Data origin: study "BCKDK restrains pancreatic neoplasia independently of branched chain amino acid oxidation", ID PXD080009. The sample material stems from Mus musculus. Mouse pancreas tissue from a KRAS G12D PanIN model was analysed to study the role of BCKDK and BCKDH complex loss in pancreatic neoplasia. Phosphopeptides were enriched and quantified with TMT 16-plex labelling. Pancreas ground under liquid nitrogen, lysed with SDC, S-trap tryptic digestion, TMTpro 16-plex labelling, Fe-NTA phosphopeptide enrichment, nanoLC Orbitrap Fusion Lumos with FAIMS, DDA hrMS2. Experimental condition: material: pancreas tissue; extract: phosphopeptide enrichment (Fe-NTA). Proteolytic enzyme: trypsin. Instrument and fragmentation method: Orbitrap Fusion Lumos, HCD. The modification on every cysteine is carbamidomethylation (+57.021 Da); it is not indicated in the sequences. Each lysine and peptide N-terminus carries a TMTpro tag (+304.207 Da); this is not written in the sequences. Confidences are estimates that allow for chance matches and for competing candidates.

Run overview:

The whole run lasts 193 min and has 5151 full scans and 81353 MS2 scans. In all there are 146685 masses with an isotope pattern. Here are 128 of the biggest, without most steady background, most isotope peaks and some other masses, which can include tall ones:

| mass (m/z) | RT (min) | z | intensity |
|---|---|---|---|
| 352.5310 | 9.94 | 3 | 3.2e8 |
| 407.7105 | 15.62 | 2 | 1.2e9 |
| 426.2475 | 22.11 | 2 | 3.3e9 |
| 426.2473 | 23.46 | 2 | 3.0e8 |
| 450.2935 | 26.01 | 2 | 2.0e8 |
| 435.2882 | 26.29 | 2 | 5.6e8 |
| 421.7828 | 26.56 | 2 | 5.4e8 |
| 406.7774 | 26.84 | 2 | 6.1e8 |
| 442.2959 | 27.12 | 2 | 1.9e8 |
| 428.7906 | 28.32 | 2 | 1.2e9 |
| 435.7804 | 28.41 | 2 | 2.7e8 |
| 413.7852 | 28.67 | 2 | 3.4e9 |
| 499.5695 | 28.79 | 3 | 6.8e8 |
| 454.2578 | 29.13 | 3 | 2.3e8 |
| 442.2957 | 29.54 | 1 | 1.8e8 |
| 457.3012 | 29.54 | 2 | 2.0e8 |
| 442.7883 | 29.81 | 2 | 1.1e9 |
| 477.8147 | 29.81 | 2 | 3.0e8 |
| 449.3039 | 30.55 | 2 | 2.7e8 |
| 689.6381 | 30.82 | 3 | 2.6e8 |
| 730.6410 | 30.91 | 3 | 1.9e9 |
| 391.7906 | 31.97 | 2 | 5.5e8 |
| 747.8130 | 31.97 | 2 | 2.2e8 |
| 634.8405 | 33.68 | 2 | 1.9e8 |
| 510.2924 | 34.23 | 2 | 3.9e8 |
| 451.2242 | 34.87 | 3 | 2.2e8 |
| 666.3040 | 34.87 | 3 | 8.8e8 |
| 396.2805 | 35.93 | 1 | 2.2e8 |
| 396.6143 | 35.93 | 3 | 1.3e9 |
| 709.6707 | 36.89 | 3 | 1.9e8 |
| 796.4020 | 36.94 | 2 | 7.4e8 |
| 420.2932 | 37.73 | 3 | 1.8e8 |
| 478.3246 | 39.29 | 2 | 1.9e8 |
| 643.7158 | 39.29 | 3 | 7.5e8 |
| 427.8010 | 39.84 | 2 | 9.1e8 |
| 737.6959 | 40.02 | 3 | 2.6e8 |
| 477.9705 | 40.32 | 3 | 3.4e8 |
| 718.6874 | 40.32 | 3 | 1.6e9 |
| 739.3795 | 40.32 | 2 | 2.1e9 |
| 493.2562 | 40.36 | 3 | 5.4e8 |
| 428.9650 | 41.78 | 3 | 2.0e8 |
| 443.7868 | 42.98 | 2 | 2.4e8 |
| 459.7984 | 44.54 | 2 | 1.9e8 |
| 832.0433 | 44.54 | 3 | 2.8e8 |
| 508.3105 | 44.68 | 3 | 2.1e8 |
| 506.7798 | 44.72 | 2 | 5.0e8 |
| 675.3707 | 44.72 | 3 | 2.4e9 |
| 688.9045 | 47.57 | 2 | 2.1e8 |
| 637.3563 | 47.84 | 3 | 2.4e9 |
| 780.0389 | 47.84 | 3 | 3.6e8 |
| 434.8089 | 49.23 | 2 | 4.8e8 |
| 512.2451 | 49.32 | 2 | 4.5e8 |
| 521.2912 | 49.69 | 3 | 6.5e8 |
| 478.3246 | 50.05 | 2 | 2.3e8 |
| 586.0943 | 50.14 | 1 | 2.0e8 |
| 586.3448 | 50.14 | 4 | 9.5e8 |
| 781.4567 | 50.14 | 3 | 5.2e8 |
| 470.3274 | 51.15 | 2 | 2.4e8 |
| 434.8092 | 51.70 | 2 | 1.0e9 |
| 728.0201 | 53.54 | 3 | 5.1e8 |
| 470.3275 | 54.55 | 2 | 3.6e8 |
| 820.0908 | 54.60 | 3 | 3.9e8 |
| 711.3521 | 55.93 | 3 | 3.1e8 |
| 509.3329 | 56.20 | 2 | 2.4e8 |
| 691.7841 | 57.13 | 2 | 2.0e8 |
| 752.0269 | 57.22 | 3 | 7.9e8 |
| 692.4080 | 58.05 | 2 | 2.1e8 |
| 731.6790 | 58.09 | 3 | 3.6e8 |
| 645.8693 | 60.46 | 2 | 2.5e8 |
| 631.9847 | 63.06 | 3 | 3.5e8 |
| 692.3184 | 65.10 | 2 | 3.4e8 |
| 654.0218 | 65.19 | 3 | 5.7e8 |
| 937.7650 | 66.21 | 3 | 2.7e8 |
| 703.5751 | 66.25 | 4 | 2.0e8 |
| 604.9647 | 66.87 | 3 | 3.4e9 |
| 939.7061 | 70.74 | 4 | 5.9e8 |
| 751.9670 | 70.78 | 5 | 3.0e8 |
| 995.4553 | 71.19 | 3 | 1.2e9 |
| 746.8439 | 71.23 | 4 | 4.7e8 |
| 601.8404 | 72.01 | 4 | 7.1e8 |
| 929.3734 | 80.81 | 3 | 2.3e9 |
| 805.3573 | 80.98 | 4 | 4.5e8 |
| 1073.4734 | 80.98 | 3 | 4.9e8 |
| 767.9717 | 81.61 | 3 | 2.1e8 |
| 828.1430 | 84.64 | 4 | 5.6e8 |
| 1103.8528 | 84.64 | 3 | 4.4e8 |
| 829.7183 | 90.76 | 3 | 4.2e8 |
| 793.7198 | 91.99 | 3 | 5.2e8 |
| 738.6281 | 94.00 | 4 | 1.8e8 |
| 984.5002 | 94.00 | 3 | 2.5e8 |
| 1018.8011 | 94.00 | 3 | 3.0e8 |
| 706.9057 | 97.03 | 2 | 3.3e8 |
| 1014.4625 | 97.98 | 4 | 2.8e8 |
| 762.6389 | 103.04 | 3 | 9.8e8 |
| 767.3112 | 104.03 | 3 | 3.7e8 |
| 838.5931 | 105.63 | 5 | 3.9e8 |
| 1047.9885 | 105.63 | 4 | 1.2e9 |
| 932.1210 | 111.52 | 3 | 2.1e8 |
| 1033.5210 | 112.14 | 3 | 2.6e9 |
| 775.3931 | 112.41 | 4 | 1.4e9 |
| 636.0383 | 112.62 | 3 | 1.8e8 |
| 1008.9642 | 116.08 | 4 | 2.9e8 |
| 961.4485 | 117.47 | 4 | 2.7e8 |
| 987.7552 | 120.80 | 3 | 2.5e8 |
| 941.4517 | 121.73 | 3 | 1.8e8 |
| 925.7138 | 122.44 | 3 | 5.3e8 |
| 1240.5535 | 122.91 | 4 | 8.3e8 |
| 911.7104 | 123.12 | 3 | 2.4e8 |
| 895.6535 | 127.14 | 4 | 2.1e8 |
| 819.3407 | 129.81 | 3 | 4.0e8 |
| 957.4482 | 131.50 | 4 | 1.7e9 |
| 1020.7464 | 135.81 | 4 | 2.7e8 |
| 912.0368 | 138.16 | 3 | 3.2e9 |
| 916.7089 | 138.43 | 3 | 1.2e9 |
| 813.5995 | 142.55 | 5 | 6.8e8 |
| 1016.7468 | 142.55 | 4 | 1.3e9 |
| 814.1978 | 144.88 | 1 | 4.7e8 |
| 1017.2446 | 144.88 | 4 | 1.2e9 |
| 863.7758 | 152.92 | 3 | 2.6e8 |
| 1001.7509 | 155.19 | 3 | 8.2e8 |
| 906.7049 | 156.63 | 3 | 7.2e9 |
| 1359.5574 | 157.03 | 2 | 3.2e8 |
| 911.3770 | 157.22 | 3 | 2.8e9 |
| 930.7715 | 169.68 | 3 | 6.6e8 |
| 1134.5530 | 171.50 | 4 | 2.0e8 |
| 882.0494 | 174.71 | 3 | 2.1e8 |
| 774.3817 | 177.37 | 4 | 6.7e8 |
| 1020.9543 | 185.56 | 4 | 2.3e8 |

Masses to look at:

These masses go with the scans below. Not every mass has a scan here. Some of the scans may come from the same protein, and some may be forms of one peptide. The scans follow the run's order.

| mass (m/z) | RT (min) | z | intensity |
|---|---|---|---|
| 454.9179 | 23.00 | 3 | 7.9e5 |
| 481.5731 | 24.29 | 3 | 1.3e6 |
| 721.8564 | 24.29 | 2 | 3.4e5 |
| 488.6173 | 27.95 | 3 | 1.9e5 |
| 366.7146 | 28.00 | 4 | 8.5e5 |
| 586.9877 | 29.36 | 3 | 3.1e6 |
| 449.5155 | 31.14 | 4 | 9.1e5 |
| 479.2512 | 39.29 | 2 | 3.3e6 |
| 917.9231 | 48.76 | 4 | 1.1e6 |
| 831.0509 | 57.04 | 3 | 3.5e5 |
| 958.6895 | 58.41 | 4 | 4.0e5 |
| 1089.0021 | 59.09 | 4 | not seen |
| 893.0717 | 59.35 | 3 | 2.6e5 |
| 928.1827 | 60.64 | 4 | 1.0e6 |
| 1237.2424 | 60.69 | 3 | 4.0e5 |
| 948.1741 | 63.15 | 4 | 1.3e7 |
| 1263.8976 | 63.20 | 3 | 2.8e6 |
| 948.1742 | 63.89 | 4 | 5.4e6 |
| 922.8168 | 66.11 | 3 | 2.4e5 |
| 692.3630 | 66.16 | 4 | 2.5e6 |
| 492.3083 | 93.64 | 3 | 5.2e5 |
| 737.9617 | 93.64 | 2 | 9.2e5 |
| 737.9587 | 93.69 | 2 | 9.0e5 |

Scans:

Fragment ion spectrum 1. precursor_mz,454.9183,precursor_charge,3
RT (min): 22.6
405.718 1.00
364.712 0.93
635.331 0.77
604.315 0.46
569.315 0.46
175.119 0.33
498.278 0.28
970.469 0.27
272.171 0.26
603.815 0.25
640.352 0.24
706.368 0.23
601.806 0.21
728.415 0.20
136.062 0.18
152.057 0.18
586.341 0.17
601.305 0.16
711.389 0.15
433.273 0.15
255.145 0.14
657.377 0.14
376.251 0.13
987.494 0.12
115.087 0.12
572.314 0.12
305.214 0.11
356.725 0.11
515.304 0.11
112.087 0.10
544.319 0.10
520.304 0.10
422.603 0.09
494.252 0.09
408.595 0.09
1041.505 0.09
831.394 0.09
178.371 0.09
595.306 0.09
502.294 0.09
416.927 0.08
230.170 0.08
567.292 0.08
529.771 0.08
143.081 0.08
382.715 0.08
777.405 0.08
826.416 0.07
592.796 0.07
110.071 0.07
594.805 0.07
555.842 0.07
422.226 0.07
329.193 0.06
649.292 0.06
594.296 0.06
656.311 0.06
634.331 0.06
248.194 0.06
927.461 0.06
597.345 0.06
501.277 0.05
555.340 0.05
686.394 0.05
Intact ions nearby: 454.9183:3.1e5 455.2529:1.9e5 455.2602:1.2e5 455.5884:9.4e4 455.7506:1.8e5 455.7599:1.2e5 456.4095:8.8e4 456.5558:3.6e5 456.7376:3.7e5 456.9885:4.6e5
Fragment assignments: y1 175.12, y2 272.17, y4 515.30, y5 586.34, y6 657.38, y6++ 329.19, y7 728.42, y7++ 364.71, y8++ 422.23, y10 987.49, y10++ 494.25, b1 376.25, b2 433.27, b3 520.30, b4 635.33, b5 706.37, b6 777.41, y2-NH3 255.15, y4-NH3 498.28, y5-NH3 569.32, y6-NH3 640.35, y7-NH3 711.39, y8-NH3 826.42, y10-NH3 970.47, b3-H2O 502.29, internal AA-CO 115.09, internal AA 143.08, immonium R-NH3 112.09, tag ion 305.21
Ranked matches:
#1 AGSDAAASRPR, 0.99
Source protein: Large ribosomal subunit protein eL6 (Rpl6, P47911)

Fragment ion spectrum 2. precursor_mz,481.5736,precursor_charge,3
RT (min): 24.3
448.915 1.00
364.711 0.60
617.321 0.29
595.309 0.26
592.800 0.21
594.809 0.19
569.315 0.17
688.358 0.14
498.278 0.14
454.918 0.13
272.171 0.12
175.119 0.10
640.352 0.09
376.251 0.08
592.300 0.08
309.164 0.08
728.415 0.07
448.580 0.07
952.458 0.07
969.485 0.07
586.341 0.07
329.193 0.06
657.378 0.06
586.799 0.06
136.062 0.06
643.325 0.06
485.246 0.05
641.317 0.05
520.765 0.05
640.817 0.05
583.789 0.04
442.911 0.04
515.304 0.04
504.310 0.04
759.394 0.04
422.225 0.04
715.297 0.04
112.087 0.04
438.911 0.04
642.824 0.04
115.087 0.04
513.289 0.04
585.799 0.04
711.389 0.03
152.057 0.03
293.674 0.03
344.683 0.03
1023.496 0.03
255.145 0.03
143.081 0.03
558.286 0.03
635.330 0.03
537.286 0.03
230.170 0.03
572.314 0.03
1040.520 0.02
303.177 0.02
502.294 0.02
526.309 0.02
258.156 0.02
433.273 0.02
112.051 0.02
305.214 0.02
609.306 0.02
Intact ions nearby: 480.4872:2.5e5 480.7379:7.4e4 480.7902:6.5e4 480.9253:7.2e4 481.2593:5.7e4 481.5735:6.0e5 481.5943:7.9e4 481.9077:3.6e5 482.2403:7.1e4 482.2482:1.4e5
Relative to scan 1, the neutral mass is about 79.97 Da heavier. Recurring here: scan 1's y2, y4, y5, y6, y6++, y7, y7++ and y8++. Shifted by that mass: scan 1's b4 to 715.30.
Fragment assignments: y1 175.12, y2 272.17, y4 515.30, y4++ 258.16, y5 586.34, y5++ 293.67, y6 657.38, y6++ 329.19, y7 728.42, y7++ 364.71, y8++ 422.23, b1 376.25, b2 433.27, b4 715.30, y2-NH3 255.15, y4-NH3 498.28, y5-NH3 569.32, y6-NH3 640.35, y7-NH3 711.39, y10-H3PO4 969.49, y10-H3PO4++ 485.25, b3-H3PO4 502.29, b4-H3PO4 617.32, b5-H3PO4 688.36, b6-H3PO4 759.39, b9-H3PO4++ 537.29, precursor-H3PO4+++ 448.92, internal AA-CO 115.09, internal AA 143.08, immonium R-NH3 112.09, tag ion 305.21
Ranked matches:
#1 AGS[Phospho]DAAASRPR, 0.99
Source protein: Large ribosomal subunit protein eL6 (Rpl6, P47911)

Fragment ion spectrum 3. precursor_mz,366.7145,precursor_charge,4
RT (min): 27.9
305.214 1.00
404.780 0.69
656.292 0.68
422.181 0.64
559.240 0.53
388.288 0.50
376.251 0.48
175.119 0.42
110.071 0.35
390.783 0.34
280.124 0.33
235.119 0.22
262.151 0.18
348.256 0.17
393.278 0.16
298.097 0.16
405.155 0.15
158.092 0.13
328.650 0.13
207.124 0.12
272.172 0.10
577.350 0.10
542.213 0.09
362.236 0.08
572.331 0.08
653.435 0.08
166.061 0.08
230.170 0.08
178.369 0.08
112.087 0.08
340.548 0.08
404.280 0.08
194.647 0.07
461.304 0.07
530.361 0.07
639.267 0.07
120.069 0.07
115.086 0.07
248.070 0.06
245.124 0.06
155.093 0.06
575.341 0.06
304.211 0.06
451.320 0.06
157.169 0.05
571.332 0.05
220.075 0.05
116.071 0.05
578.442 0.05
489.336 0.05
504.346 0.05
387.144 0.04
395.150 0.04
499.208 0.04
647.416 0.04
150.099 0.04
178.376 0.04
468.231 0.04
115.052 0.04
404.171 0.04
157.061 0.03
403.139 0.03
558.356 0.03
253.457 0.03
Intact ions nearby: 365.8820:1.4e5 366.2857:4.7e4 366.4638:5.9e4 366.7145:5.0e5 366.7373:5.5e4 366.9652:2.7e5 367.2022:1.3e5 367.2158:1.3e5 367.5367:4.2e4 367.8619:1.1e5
Fragment assignments: y1 175.12, y2 262.15, y3 422.18, y4 559.24, y4++ 280.12, y5 656.29, y5++ 328.65, b1 376.25, b2++ 404.78, y1-NH3 158.09, y2-NH3 245.12, y3-H2O 404.17, y3-NH3 405.16, y4-NH3 542.21, y5-NH3 639.27, a1 348.26, internal PH-CO 207.12, internal CS-CO 220.08, internal PH 235.12, internal CS 248.07, internal HC 298.10, internal PHC 395.15, internal KP 530.36, immonium H 110.07, immonium R-NH3 112.09, tag ion 305.21
Ranked matches:
#1 AKPHCSR, 0.99
Source protein: Large ribosomal subunit protein eL6 (Rpl6, P47911)

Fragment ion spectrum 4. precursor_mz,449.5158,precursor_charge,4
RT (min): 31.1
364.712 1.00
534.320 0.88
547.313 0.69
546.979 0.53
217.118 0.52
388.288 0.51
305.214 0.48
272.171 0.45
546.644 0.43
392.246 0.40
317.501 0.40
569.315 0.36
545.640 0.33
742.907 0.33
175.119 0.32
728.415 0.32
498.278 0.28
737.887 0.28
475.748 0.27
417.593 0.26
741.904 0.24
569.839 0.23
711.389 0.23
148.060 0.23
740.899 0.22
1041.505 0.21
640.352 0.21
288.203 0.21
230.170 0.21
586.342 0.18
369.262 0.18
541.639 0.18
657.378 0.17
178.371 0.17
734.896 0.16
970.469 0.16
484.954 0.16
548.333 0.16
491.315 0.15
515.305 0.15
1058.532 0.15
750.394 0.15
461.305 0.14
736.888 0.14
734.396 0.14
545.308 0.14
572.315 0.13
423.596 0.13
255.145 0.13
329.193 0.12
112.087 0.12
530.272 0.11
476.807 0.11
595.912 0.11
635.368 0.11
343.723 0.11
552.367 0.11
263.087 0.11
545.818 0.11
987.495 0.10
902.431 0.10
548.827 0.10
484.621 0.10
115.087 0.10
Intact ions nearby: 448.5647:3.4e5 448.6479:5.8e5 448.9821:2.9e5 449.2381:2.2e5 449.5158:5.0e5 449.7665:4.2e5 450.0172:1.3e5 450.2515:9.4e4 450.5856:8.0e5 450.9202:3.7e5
Relative to scan 1, this peptide measures about 432.30 Da heavier. The peaks in common include scan 1's y2, y4, y5, y6, y6++, y7, y7++ and y10.
Fragment assignments: y1 175.12, y2 272.17, y4 515.31, y5 586.34, y6 657.38, y6++ 329.19, y7 728.42, y7++ 364.71, y10 987.50, y11 1058.53, b1++ 369.26, b4++ 476.81, b5++ 534.32, b6++ 569.84, y2-NH3 255.15, y4-NH3 498.28, y5-NH3 569.32, y6-NH3 640.35, y7-NH3 711.39, y10-NH3 970.47, y11-NH3 1041.51, immonium R-NH3 112.09, tag ion 305.21
Ranked matches:
#1 KAGSDAAASRPR, 0.99
Source protein: Large ribosomal subunit protein eL6 (Rpl6, P47911)

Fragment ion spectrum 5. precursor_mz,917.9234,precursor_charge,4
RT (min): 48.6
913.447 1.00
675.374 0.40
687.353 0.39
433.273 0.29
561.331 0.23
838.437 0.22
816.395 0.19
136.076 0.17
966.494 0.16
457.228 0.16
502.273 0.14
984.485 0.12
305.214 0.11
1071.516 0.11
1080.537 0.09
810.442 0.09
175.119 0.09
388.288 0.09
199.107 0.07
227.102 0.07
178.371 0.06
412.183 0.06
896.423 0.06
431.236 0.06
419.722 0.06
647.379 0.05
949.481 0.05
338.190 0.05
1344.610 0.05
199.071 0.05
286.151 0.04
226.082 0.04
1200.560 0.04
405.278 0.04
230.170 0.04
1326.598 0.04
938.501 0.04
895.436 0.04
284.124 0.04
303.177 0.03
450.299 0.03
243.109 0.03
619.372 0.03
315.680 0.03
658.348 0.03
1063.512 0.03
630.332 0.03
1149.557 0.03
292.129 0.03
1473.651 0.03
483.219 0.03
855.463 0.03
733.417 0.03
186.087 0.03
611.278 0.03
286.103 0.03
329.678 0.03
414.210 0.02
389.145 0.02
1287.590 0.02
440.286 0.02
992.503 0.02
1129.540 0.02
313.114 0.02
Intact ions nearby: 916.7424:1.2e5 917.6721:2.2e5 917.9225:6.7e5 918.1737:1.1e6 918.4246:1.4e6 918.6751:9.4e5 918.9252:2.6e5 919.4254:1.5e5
Fragment assignments: y1 175.12, y2 303.18, y3 431.24, y4 502.27, y5 630.33, y6 687.35, y7 816.40, y8 913.45, y8++ 457.23, y9 984.49, y10 1071.52, y11 1200.56, y12 1287.59, y13 1344.61, y14 1473.65, b1 433.27, b2 561.33, b3 675.37, b4 838.44, b5 966.49, b6 1080.54, y2-NH3 286.15, y3-NH3 414.21, y8-H2O 895.44, y8-NH3 896.42, y13-H2O 1326.60, b3-NH3 658.35, b6-NH3 1063.51, b7-H3PO4 1149.56, b12-H3PO4++ 992.50, a1 405.28, a3 647.38, a4 810.44, a5 938.50, internal GQ 186.09, internal PE-CO 199.11, internal PE 227.10, internal QN 243.11, internal PEG 284.12, internal YQ 292.13, internal PEGQ 412.18, internal PEGQA 483.22, internal PEGQAQ 611.28, internal GEK 619.37, internal GEKN 733.42, immonium Y 136.08, tag ion 305.21
Ranked matches:
#1 QQNYQNS[Phospho]ESGEKNEGSESAPEGQAQQR, 0.70
#2 QQNYQNSES[Phospho]GEKNEGSESAPEGQAQQR, 0.30
Source protein: Y-box-binding protein 1 (Ybx1, P62960)

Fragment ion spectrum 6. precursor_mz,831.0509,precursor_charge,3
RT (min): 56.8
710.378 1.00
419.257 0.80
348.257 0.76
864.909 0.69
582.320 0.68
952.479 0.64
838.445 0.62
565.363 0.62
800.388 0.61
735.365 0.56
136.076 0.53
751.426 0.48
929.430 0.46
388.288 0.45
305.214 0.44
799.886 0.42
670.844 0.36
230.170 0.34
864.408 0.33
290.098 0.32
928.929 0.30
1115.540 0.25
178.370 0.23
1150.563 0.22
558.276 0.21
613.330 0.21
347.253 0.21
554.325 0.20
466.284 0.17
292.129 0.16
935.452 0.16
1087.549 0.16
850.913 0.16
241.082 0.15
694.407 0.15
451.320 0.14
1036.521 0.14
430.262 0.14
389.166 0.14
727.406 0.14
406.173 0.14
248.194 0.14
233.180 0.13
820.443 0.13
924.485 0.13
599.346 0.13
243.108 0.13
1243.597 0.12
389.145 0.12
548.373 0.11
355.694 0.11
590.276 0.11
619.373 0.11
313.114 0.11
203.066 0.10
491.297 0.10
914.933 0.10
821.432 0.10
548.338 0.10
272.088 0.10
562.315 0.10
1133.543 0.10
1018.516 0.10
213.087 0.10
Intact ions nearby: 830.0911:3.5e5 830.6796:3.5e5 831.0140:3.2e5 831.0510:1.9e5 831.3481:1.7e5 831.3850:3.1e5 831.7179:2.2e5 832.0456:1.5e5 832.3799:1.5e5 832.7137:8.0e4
Fragment assignments: y2 565.36, y3 694.41, y4 751.43, b1 419.26, b2 582.32, b3 710.38, b4 838.45, b5 952.48, b6 1115.54, b7 1243.60, y2-NH3 548.34, y7-H3PO4 1036.52, y8-H3PO4 1150.56, b5-NH3 935.45, a2 554.33, a5 924.49, a6 1087.55, internal QNY 406.17, internal GEK 619.37, immonium Y 136.08, tag ion 305.21
Ranked matches:
#1 NYQQNYQNSES[Phospho]GEKN, 0.85
#2 NYQQNYQNS[Phospho]ESGEKN, 0.15
Source protein: Y-box-binding protein 1 (Ybx1, P62960)

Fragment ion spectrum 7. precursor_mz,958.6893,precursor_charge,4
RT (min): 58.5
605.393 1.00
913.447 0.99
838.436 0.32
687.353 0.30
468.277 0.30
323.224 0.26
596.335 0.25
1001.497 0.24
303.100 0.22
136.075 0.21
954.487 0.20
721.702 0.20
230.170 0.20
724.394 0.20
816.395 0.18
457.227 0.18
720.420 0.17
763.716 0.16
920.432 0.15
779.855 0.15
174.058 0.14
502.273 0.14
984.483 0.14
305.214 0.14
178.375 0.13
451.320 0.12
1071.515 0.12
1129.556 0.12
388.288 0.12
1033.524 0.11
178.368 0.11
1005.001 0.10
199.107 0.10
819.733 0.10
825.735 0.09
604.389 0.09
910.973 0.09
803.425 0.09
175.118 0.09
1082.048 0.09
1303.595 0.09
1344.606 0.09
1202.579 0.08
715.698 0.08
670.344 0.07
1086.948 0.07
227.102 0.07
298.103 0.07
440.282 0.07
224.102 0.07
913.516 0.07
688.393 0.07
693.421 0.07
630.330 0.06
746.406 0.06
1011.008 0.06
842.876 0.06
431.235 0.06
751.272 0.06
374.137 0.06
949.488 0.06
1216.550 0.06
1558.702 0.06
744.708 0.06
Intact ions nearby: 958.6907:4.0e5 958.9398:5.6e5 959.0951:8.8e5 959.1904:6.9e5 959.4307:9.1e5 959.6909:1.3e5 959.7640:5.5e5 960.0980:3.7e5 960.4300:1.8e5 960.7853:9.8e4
Fragment assignments: y1 175.12, y3 431.24, y4 502.27, y5 630.33, y6 687.35, y7 816.40, y8 913.45, y8++ 457.23, y9 984.48, y10 1071.52, y13 1344.61, b1 468.28, b2 596.34, b3 724.39, b4 838.44, b5 1001.50, b6 1129.56, a1 440.28, internal PE-CO 199.11, internal PE 227.10, immonium Y 136.08, tag ion 305.21
Ranked matches:
#1 YQQNYQNSES[Phospho]GEKNEGSESAPEGQAQQR, 0.55
#2 YQQNYQNS[Phospho]ESGEKNEGSESAPEGQAQQR, 0.35
#3 YQQNYQNSESGEKNEGS[Phospho]ESAPEGQAQQR, 0.05
Source protein: Y-box-binding protein 1 (Ybx1, P62960)

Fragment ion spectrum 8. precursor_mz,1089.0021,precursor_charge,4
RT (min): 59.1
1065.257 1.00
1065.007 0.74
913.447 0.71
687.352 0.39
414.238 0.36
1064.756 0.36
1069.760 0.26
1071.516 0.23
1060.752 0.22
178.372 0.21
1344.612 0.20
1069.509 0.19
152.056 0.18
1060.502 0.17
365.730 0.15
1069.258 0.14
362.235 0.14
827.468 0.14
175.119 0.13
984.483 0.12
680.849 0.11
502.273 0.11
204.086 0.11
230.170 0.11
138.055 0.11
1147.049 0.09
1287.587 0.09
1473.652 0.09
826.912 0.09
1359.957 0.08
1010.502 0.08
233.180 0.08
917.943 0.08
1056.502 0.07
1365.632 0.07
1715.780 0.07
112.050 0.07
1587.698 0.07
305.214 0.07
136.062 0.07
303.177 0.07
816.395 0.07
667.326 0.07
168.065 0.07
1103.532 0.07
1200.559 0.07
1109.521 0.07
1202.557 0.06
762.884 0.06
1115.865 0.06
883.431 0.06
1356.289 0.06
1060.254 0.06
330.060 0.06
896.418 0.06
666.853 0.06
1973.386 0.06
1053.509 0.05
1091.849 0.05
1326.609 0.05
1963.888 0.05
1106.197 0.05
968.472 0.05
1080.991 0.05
Fragment assignments: y1 175.12, y2 303.18, y4 502.27, y6 687.35, y7 816.40, y8 913.45, y9 984.48, y10 1071.52, y11 1200.56, y12 1287.59, y13 1344.61, y14 1473.65, y15 1587.70, y16++ 1010.50, y18++ 1103.53, y19++ 1147.05, b1 362.24, b6 1069.51, y8-NH3 896.42, y10-H2O 1053.51, y13-H2O 1326.61, y20-H2O++ 1202.56, tag ion 305.21
Ranked matches:
#1 GPPRNY[Phospho]QQNYQNSESGEKNEGSESAPEGQAQQR, 0.45
#2 GPPRNYQQNYQNS[Phospho]ESGEKNEGSESAPEGQAQQR, 0.35
#3 GPPRNYQQNYQNSES[Phospho]GEKNEGSESAPEGQAQQR, 0.15
#4 GPPRNYQQNY[Phospho]QNSESGEKNEGSESAPEGQAQQR, 0.05
Source protein: Y-box-binding protein 1 (Ybx1, P62960)

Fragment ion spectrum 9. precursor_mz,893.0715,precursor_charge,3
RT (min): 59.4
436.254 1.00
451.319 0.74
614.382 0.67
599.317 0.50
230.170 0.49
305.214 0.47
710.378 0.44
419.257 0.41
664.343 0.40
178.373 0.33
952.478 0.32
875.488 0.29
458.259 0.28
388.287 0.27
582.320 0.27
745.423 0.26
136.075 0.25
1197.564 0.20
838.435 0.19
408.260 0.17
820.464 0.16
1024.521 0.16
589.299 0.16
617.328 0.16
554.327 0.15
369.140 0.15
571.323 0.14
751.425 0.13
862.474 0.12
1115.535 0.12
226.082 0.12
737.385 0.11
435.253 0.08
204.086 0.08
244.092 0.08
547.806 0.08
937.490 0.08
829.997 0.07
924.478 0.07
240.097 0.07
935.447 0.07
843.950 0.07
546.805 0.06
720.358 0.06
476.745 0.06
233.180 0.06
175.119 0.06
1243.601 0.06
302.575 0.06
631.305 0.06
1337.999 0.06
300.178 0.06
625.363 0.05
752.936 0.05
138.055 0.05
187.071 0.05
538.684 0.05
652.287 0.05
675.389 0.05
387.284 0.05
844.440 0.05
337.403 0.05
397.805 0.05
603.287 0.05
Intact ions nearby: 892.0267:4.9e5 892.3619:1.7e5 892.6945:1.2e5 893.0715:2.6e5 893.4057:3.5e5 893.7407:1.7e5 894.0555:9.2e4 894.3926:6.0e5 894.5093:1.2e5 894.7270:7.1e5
Relative to scan 6, this peptide measures about 186.06 Da heavier. The peaks in common include scan 6's b1, b2, b3, b4, b5, b6 and b7. Moved by the same mass: scan 6's y2 to 751.43 (y4 here), y4 to 937.49 (y6 here).
Fragment assignments: y4 751.43, y6 937.49, y7 1024.52, b1 419.26, b2 582.32, b3 710.38, b4 838.44, b5 952.48, b6 1115.54, b7 1243.60, y2-H2O 187.07, b5-NH3 935.45, a2 554.33, a5 924.48, immonium Y 136.08, tag ion 305.21
Ranked matches:
#1 NYQQNYQNS[Phospho]ESGEKNEG, 0.95
Source protein: Y-box-binding protein 1 (Ybx1, P62960)

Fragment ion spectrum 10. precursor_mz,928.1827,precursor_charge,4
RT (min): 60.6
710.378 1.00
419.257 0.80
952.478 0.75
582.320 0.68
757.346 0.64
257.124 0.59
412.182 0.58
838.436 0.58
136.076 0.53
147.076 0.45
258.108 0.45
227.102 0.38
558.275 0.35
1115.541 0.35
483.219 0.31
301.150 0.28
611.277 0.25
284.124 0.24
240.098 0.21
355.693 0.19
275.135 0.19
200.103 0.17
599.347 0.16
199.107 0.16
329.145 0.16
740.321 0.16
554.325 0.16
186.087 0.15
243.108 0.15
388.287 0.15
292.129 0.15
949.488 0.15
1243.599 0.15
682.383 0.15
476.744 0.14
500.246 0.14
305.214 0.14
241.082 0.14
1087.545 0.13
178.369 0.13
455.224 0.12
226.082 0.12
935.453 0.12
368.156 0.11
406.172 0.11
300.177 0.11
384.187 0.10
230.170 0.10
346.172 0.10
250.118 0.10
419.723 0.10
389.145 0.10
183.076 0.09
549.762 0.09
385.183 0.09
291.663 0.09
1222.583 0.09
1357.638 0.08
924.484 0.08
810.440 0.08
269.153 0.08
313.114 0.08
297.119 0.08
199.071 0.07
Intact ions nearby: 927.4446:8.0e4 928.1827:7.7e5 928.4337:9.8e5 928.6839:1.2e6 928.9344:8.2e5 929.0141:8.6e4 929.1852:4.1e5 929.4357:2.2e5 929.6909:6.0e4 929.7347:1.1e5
Compared with scan 9, the neutral mass is about 1032.51 Da heavier. Shared peaks include that scan's b1, b2, b3, b4, b5, b6 and b7.
Fragment assignments: y1 147.08, y2 275.14, y3 346.17, y7 757.35, b1 419.26, b2 582.32, b3 710.38, b4 838.44, b5 952.48, b6 1115.54, b7 1243.60, b8 1357.64, y2-H2O 257.12, y2-NH3 258.11, y3-NH3 329.15, y7-NH3 740.32, b5-NH3 935.45, a2 554.33, a3 682.38, a4 810.44, a5 924.48, a6 1087.55, internal GQ 186.09, internal PE-CO 199.11, internal QA 200.10, internal PE 227.10, internal QN 243.11, internal PEG 284.12, internal YQ 292.13, internal GQAQ 385.18, internal QNY 406.17, internal PEGQ 412.18, internal PEGQA 483.22, internal PEGQAQ 611.28, immonium Y 136.08, tag ion 305.21
Ranked matches:
#1 NYQQNYQNSESGEKNEGSESAPEGQAQQ, 0.90
Source protein: Y-box-binding protein 1 (Ybx1, P62960)

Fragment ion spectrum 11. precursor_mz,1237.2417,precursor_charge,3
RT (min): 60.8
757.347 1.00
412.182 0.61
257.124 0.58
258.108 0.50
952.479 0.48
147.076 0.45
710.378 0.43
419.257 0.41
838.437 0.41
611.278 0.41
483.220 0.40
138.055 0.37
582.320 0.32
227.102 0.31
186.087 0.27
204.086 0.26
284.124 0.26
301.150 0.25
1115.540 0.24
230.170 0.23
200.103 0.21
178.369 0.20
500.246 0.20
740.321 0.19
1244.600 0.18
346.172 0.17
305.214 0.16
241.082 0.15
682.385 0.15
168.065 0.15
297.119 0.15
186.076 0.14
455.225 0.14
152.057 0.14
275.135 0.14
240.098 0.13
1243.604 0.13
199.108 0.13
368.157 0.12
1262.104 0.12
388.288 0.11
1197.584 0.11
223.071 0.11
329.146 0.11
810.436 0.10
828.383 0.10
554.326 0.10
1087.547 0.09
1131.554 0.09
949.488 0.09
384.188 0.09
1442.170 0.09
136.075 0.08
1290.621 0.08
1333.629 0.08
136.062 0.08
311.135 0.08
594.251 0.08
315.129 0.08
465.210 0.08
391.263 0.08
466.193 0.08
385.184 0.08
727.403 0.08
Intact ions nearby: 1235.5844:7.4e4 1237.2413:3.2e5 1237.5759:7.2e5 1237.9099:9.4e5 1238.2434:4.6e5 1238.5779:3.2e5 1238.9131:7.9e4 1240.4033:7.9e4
The same neutral mass as scan 10, at another charge and at about the same time. The peaks in common include scan 10's b4, b5, b6, b7, y1, y2, y3 and y7.
Fragment assignments: y1 147.08, y2 275.14, y3 346.17, y7 757.35, y8 828.38, b1 419.26, b2 582.32, b3 710.38, b4 838.44, b5 952.48, b6 1115.54, b7 1243.60, b18++ 1333.63, y2-H2O 257.12, y2-NH3 258.11, y3-NH3 329.15, y7-NH3 740.32, b14-NH3++ 1131.55, a1 391.26, a2 554.33, a3 682.39, a4 810.44, a6 1087.55, internal GQ 186.09, internal PE-CO 199.11, internal QA 200.10, internal PE 227.10, internal PEG 284.12, internal EGQ-H2O 297.12, internal EGQ 315.13, internal GQAQ 385.18, internal PEGQ 412.18, internal PEGQA 483.22, internal PEGQAQ 611.28, immonium Y 136.08, tag ion 305.21, b7 isotope 1244.60
Ranked matches:
#1 NYQQNYQNSESGEKNEGSESAPEGQAQQ, 0.90
Source protein: Y-box-binding protein 1 (Ybx1, P62960)

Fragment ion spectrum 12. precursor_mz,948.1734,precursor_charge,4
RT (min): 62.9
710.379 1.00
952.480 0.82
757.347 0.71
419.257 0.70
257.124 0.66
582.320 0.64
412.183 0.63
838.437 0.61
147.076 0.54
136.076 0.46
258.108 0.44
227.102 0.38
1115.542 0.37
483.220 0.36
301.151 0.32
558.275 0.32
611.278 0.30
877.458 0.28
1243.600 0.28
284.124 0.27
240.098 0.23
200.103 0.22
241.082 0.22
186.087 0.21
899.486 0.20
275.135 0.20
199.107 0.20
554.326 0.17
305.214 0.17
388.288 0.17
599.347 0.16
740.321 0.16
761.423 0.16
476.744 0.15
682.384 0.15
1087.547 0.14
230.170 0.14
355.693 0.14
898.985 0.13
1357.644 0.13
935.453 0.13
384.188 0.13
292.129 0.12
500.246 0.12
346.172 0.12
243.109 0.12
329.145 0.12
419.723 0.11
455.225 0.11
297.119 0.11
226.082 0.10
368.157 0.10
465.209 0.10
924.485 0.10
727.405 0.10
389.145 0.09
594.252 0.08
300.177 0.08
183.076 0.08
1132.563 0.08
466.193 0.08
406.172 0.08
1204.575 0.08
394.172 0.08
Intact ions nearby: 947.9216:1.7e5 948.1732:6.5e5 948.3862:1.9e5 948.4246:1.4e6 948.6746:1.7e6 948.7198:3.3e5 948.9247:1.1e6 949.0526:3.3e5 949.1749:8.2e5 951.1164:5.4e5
Fragment assignments: y1 147.08, y2 275.14, y3 346.17, y7 757.35, b1 419.26, b2 582.32, b3 710.38, b4 838.44, b5 952.48, b6 1115.54, b7 1243.60, b8 1357.64, y2-H2O 257.12, y2-NH3 258.11, y3-NH3 329.15, y7-NH3 740.32, b5-NH3 935.45, a2 554.33, a3 682.38, a5 924.49, a6 1087.55, internal GQ 186.09, internal PE-CO 199.11, internal QA 200.10, internal PE 227.10, internal QN 243.11, internal PEG 284.12, internal YQ 292.13, internal QNY 406.17, internal PEGQ 412.18, internal PEGQA 483.22, internal PEGQAQ 611.28, immonium Y 136.08, tag ion 305.21
Ranked matches:
#1 NYQQNYQNSESGEKNEGS[Phospho]ESAPEGQAQQ, 0.25
#2 NYQQNYQNS[Phospho]ESGEKNEGSESAPEGQAQQ, 0.25
#3 NYQQNYQNSESGEKNEGSES[Phospho]APEGQAQQ, 0.20
#4 NYQQNYQNSES[Phospho]GEKNEGSESAPEGQAQQ, 0.20
Source protein: Y-box-binding protein 1 (Ybx1, P62960)

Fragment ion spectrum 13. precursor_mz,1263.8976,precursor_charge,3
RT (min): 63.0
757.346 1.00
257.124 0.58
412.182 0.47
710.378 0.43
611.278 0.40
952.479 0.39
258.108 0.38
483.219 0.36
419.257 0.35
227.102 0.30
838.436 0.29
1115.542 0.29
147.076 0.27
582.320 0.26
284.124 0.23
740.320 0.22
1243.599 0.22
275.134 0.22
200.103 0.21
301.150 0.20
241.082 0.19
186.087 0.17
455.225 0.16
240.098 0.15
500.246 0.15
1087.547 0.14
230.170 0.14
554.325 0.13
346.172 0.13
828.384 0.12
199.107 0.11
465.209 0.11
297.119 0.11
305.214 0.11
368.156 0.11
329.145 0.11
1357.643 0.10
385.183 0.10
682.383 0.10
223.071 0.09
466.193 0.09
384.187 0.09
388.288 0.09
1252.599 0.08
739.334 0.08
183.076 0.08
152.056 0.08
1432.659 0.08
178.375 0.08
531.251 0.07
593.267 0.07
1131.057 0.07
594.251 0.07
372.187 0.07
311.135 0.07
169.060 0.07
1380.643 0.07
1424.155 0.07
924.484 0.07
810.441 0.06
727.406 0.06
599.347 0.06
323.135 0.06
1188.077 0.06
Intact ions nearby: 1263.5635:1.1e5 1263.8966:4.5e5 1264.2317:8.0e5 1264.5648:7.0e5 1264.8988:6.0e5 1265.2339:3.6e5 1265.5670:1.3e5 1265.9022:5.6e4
Relative to scan 11, this peptide measures about 79.97 Da heavier. Shared peaks include scan 11's b5, b6, b7, y1, y2, y3, y7 and y8.
Fragment assignments: y1 147.08, y2 275.13, y3 346.17, y5 531.25, y7 757.35, y8 828.38, b1 419.26, b2 582.32, b3 710.38, b4 838.44, b5 952.48, b6 1115.54, b7 1243.60, b8 1357.64, y2-H2O 257.12, y2-NH3 258.11, y3-NH3 329.15, y7-H2O 739.33, y7-NH3 740.32, b14-H3PO4++ 1131.06, b15-H3PO4++ 1188.08, b16-H3PO4++ 1252.60, b20-H3PO4++ 1432.66, a2 554.33, a3 682.38, a4 810.44, a5 924.48, a6 1087.55, internal GQ 186.09, internal PE-CO 199.11, internal QA 200.10, internal PE 227.10, internal PEG 284.12, internal GQAQ 385.18, internal PEGQ 412.18, internal PEGQA 483.22, internal PEGQAQ 611.28, tag ion 305.21
Ranked matches:
#1 NYQQNYQNS[Phospho]ESGEKNEGSESAPEGQAQQ, 0.60
#2 NYQQNYQNSES[Phospho]GEKNEGSESAPEGQAQQ, 0.40
Source protein: Y-box-binding protein 1 (Ybx1, P62960)

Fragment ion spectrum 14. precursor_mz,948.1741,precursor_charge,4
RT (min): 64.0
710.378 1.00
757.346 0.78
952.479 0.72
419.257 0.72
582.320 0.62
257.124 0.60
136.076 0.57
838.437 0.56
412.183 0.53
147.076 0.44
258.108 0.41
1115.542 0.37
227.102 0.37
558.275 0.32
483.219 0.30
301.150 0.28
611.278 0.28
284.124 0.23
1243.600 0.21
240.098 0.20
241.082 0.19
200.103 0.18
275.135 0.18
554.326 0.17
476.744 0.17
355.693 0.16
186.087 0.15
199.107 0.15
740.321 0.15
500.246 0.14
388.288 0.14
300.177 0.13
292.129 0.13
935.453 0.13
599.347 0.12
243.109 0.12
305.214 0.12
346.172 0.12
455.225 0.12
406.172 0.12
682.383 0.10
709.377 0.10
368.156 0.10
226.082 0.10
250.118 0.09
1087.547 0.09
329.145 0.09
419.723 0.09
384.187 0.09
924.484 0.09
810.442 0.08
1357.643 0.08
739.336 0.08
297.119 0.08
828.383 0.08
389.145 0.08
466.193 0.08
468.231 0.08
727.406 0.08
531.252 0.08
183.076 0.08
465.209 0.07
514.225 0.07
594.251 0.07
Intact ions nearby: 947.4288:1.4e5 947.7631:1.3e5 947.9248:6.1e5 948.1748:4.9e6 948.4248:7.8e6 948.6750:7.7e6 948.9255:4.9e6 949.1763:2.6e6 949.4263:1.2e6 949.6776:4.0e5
Fragment assignments: y1 147.08, y2 275.14, y3 346.17, y5 531.25, y7 757.35, y8 828.38, b1 419.26, b2 582.32, b3 710.38, b4 838.44, b5 952.48, b6 1115.54, b7 1243.60, b8 1357.64, y2-H2O 257.12, y2-NH3 258.11, y3-NH3 329.15, y5-NH3 514.23, y7-H2O 739.34, y7-NH3 740.32, b5-NH3 935.45, a2 554.33, a3 682.38, a4 810.44, a5 924.48, a6 1087.55, internal GQ 186.09, internal PE-CO 199.11, internal QA 200.10, internal PE 227.10, internal QN 243.11, internal PEG 284.12, internal YQ 292.13, internal QNY 406.17, internal PEGQ 412.18, internal PEGQA 483.22, internal PEGQAQ 611.28, immonium Y 136.08, tag ion 305.21
Ranked matches:
#1 NYQQNYQNS[Phospho]ESGEKNEGSESAPEGQAQQ, 0.30
#2 NYQQNYQNSESGEKNEGSES[Phospho]APEGQAQQ, 0.25
#3 NYQQNYQNSESGEKNEGS[Phospho]ESAPEGQAQQ, 0.20
#4 NYQQNYQNSES[Phospho]GEKNEGSESAPEGQAQQ, 0.20
Source protein: Y-box-binding protein 1 (Ybx1, P62960)

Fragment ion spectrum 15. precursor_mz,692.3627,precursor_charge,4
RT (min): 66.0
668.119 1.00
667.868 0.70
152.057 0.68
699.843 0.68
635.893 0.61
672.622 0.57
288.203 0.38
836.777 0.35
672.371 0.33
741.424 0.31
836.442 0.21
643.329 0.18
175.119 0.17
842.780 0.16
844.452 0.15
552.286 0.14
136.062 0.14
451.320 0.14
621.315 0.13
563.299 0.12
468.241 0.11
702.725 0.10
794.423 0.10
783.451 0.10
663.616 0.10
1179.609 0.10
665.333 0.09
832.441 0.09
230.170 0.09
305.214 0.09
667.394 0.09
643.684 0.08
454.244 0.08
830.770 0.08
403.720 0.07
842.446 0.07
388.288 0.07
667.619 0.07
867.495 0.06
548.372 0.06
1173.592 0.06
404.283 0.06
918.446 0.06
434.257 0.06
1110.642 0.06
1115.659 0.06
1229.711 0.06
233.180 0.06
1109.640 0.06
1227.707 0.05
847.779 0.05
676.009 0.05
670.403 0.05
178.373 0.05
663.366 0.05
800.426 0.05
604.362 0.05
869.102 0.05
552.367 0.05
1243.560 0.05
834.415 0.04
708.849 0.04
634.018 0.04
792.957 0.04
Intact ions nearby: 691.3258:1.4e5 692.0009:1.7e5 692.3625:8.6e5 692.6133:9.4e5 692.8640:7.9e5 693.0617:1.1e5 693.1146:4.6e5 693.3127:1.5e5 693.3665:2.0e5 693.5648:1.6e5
Fragment assignments: y1 175.12, y2 288.20, y7 741.42, y9++ 635.89, y12++ 832.44, b1 434.26, b2 563.30, b4++ 403.72, b5++ 468.24, b7++ 552.29, b9++ 665.33, b12+++ 676.01, y10-H3PO4++ 670.40, y12-H3PO4++ 783.45, y14-H3PO4++ 867.50, b5-NH3 918.45, b10-H3PO4++ 699.84, precursor-H3PO4++++ 667.87, internal REPA 454.24, tag ion 305.21, precursor-H3PO4++++ isotope 668.12
Ranked matches:
#1 EESREPAPES[Phospho]PKPAGVEIR, 0.99
Source protein: Dihydropyrimidinase-like 3 (Dpysl3, E9PWE8)

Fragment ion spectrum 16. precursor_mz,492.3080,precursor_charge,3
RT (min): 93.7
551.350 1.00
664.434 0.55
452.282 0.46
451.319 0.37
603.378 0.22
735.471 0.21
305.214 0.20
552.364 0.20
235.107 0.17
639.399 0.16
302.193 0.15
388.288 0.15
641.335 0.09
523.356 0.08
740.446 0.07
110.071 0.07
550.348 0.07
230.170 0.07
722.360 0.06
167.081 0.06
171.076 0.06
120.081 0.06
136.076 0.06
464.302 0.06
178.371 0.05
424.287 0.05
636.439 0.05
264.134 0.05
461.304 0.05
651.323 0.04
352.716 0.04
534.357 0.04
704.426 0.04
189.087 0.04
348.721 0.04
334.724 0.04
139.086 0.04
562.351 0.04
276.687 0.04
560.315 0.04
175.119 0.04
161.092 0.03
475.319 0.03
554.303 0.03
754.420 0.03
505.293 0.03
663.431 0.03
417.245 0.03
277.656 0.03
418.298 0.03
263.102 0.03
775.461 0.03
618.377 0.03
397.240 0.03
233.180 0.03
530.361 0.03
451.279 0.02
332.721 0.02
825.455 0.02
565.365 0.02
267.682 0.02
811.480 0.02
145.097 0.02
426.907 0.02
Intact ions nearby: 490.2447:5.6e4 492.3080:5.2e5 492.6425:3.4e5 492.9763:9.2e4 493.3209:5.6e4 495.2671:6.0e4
Fragment assignments: y1 451.32, y2 552.36, y2++ 276.69, y3 639.40, y4 740.45, y5 811.48, b1 452.28, b2 551.35, b3 664.43, b4 735.47, y2-H2O 534.36, y2-H2O++ 267.68, y5-H2O++ 397.24, a1 424.29, a2 523.36, a3 636.44, internal TS-CO 161.09, internal TS-H2O 171.08, internal TS 189.09, immonium F 120.08, tag ion 305.21
Ranked matches:
#1 FVIATSTK, 0.99
Source protein: Large ribosomal subunit protein eL6 (Rpl6, P47911)
Likely interfering peptide: WCALSHLER/3 at m/z 492.60, with y1 175.12, y3 417.25, y4 554.30, y5 641.34, b2 651.32, b3 722.36, y6 754.42, y7 825.46

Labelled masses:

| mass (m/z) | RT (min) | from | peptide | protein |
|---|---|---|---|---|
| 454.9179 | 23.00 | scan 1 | AGSDAAASRPR | Rpl6 |
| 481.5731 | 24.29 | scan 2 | AGS[Phospho]DAAASRPR | Rpl6 |
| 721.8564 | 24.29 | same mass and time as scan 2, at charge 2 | AGS[Phospho]DAAASRPR | Rpl6 |
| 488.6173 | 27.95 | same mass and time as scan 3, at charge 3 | AKPHCSR | Rpl6 |
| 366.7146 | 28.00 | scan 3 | AKPHCSR | Rpl6 |
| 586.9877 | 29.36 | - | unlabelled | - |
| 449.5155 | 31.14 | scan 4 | KAGSDAAASRPR | Rpl6 |
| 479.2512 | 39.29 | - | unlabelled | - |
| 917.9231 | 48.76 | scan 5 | QQNYQNS[Phospho]ESGEKNEGSESAPEGQAQQR (site uncertain) | Ybx1 |
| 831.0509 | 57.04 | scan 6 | NYQQNYQNSES[Phospho]GEKN (site uncertain) | Ybx1 |
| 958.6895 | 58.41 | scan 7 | YQQNYQNSES[Phospho]GEKNEGSESAPEGQAQQR (site uncertain) | Ybx1 |
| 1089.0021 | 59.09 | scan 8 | GPPRNY[Phospho]QQNYQNSESGEKNEGSESAPEGQAQQR (site uncertain) | Ybx1 |
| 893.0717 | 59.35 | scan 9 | NYQQNYQNS[Phospho]ESGEKNEG | Ybx1 |
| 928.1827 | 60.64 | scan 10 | NYQQNYQNSESGEKNEGSESAPEGQAQQ | Ybx1 |
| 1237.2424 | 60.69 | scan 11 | NYQQNYQNSESGEKNEGSESAPEGQAQQ | Ybx1 |
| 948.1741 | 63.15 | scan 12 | NYQQNYQNSESGEKNEGS[Phospho]ESAPEGQAQQ (site uncertain) | Ybx1 |
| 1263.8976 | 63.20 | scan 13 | NYQQNYQNS[Phospho]ESGEKNEGSESAPEGQAQQ (site uncertain) | Ybx1 |
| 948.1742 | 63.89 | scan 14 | NYQQNYQNS[Phospho]ESGEKNEGSESAPEGQAQQ (site uncertain) | Ybx1 |
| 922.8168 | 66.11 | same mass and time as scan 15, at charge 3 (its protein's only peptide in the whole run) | EESREPAPES[Phospho]PKPAGVEIR | Dpysl3 (rests on one peptide) |
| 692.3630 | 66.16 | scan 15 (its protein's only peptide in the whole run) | EESREPAPES[Phospho]PKPAGVEIR | Dpysl3 (rests on one peptide) |
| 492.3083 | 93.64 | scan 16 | FVIATSTK | Rpl6 |
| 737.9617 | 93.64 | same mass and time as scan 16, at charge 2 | FVIATSTK | Rpl6 |
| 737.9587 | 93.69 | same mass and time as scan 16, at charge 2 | FVIATSTK | Rpl6 |

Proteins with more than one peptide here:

- Scans 1, 2, 3, 4 and 16: 4 peptides of Large ribosomal subunit protein eL6 (Rpl6, P47911). These scans cover residues 18-29, 47-53 and 201-208 of its 296 residues.
- Scans 5, 6, 7, 8, 9, 10, 11, 12, 13 and 14: 6 peptides of Y-box-binding protein 1 (Ybx1, P62960). These scans cover residues 151-183 of its 322 residues.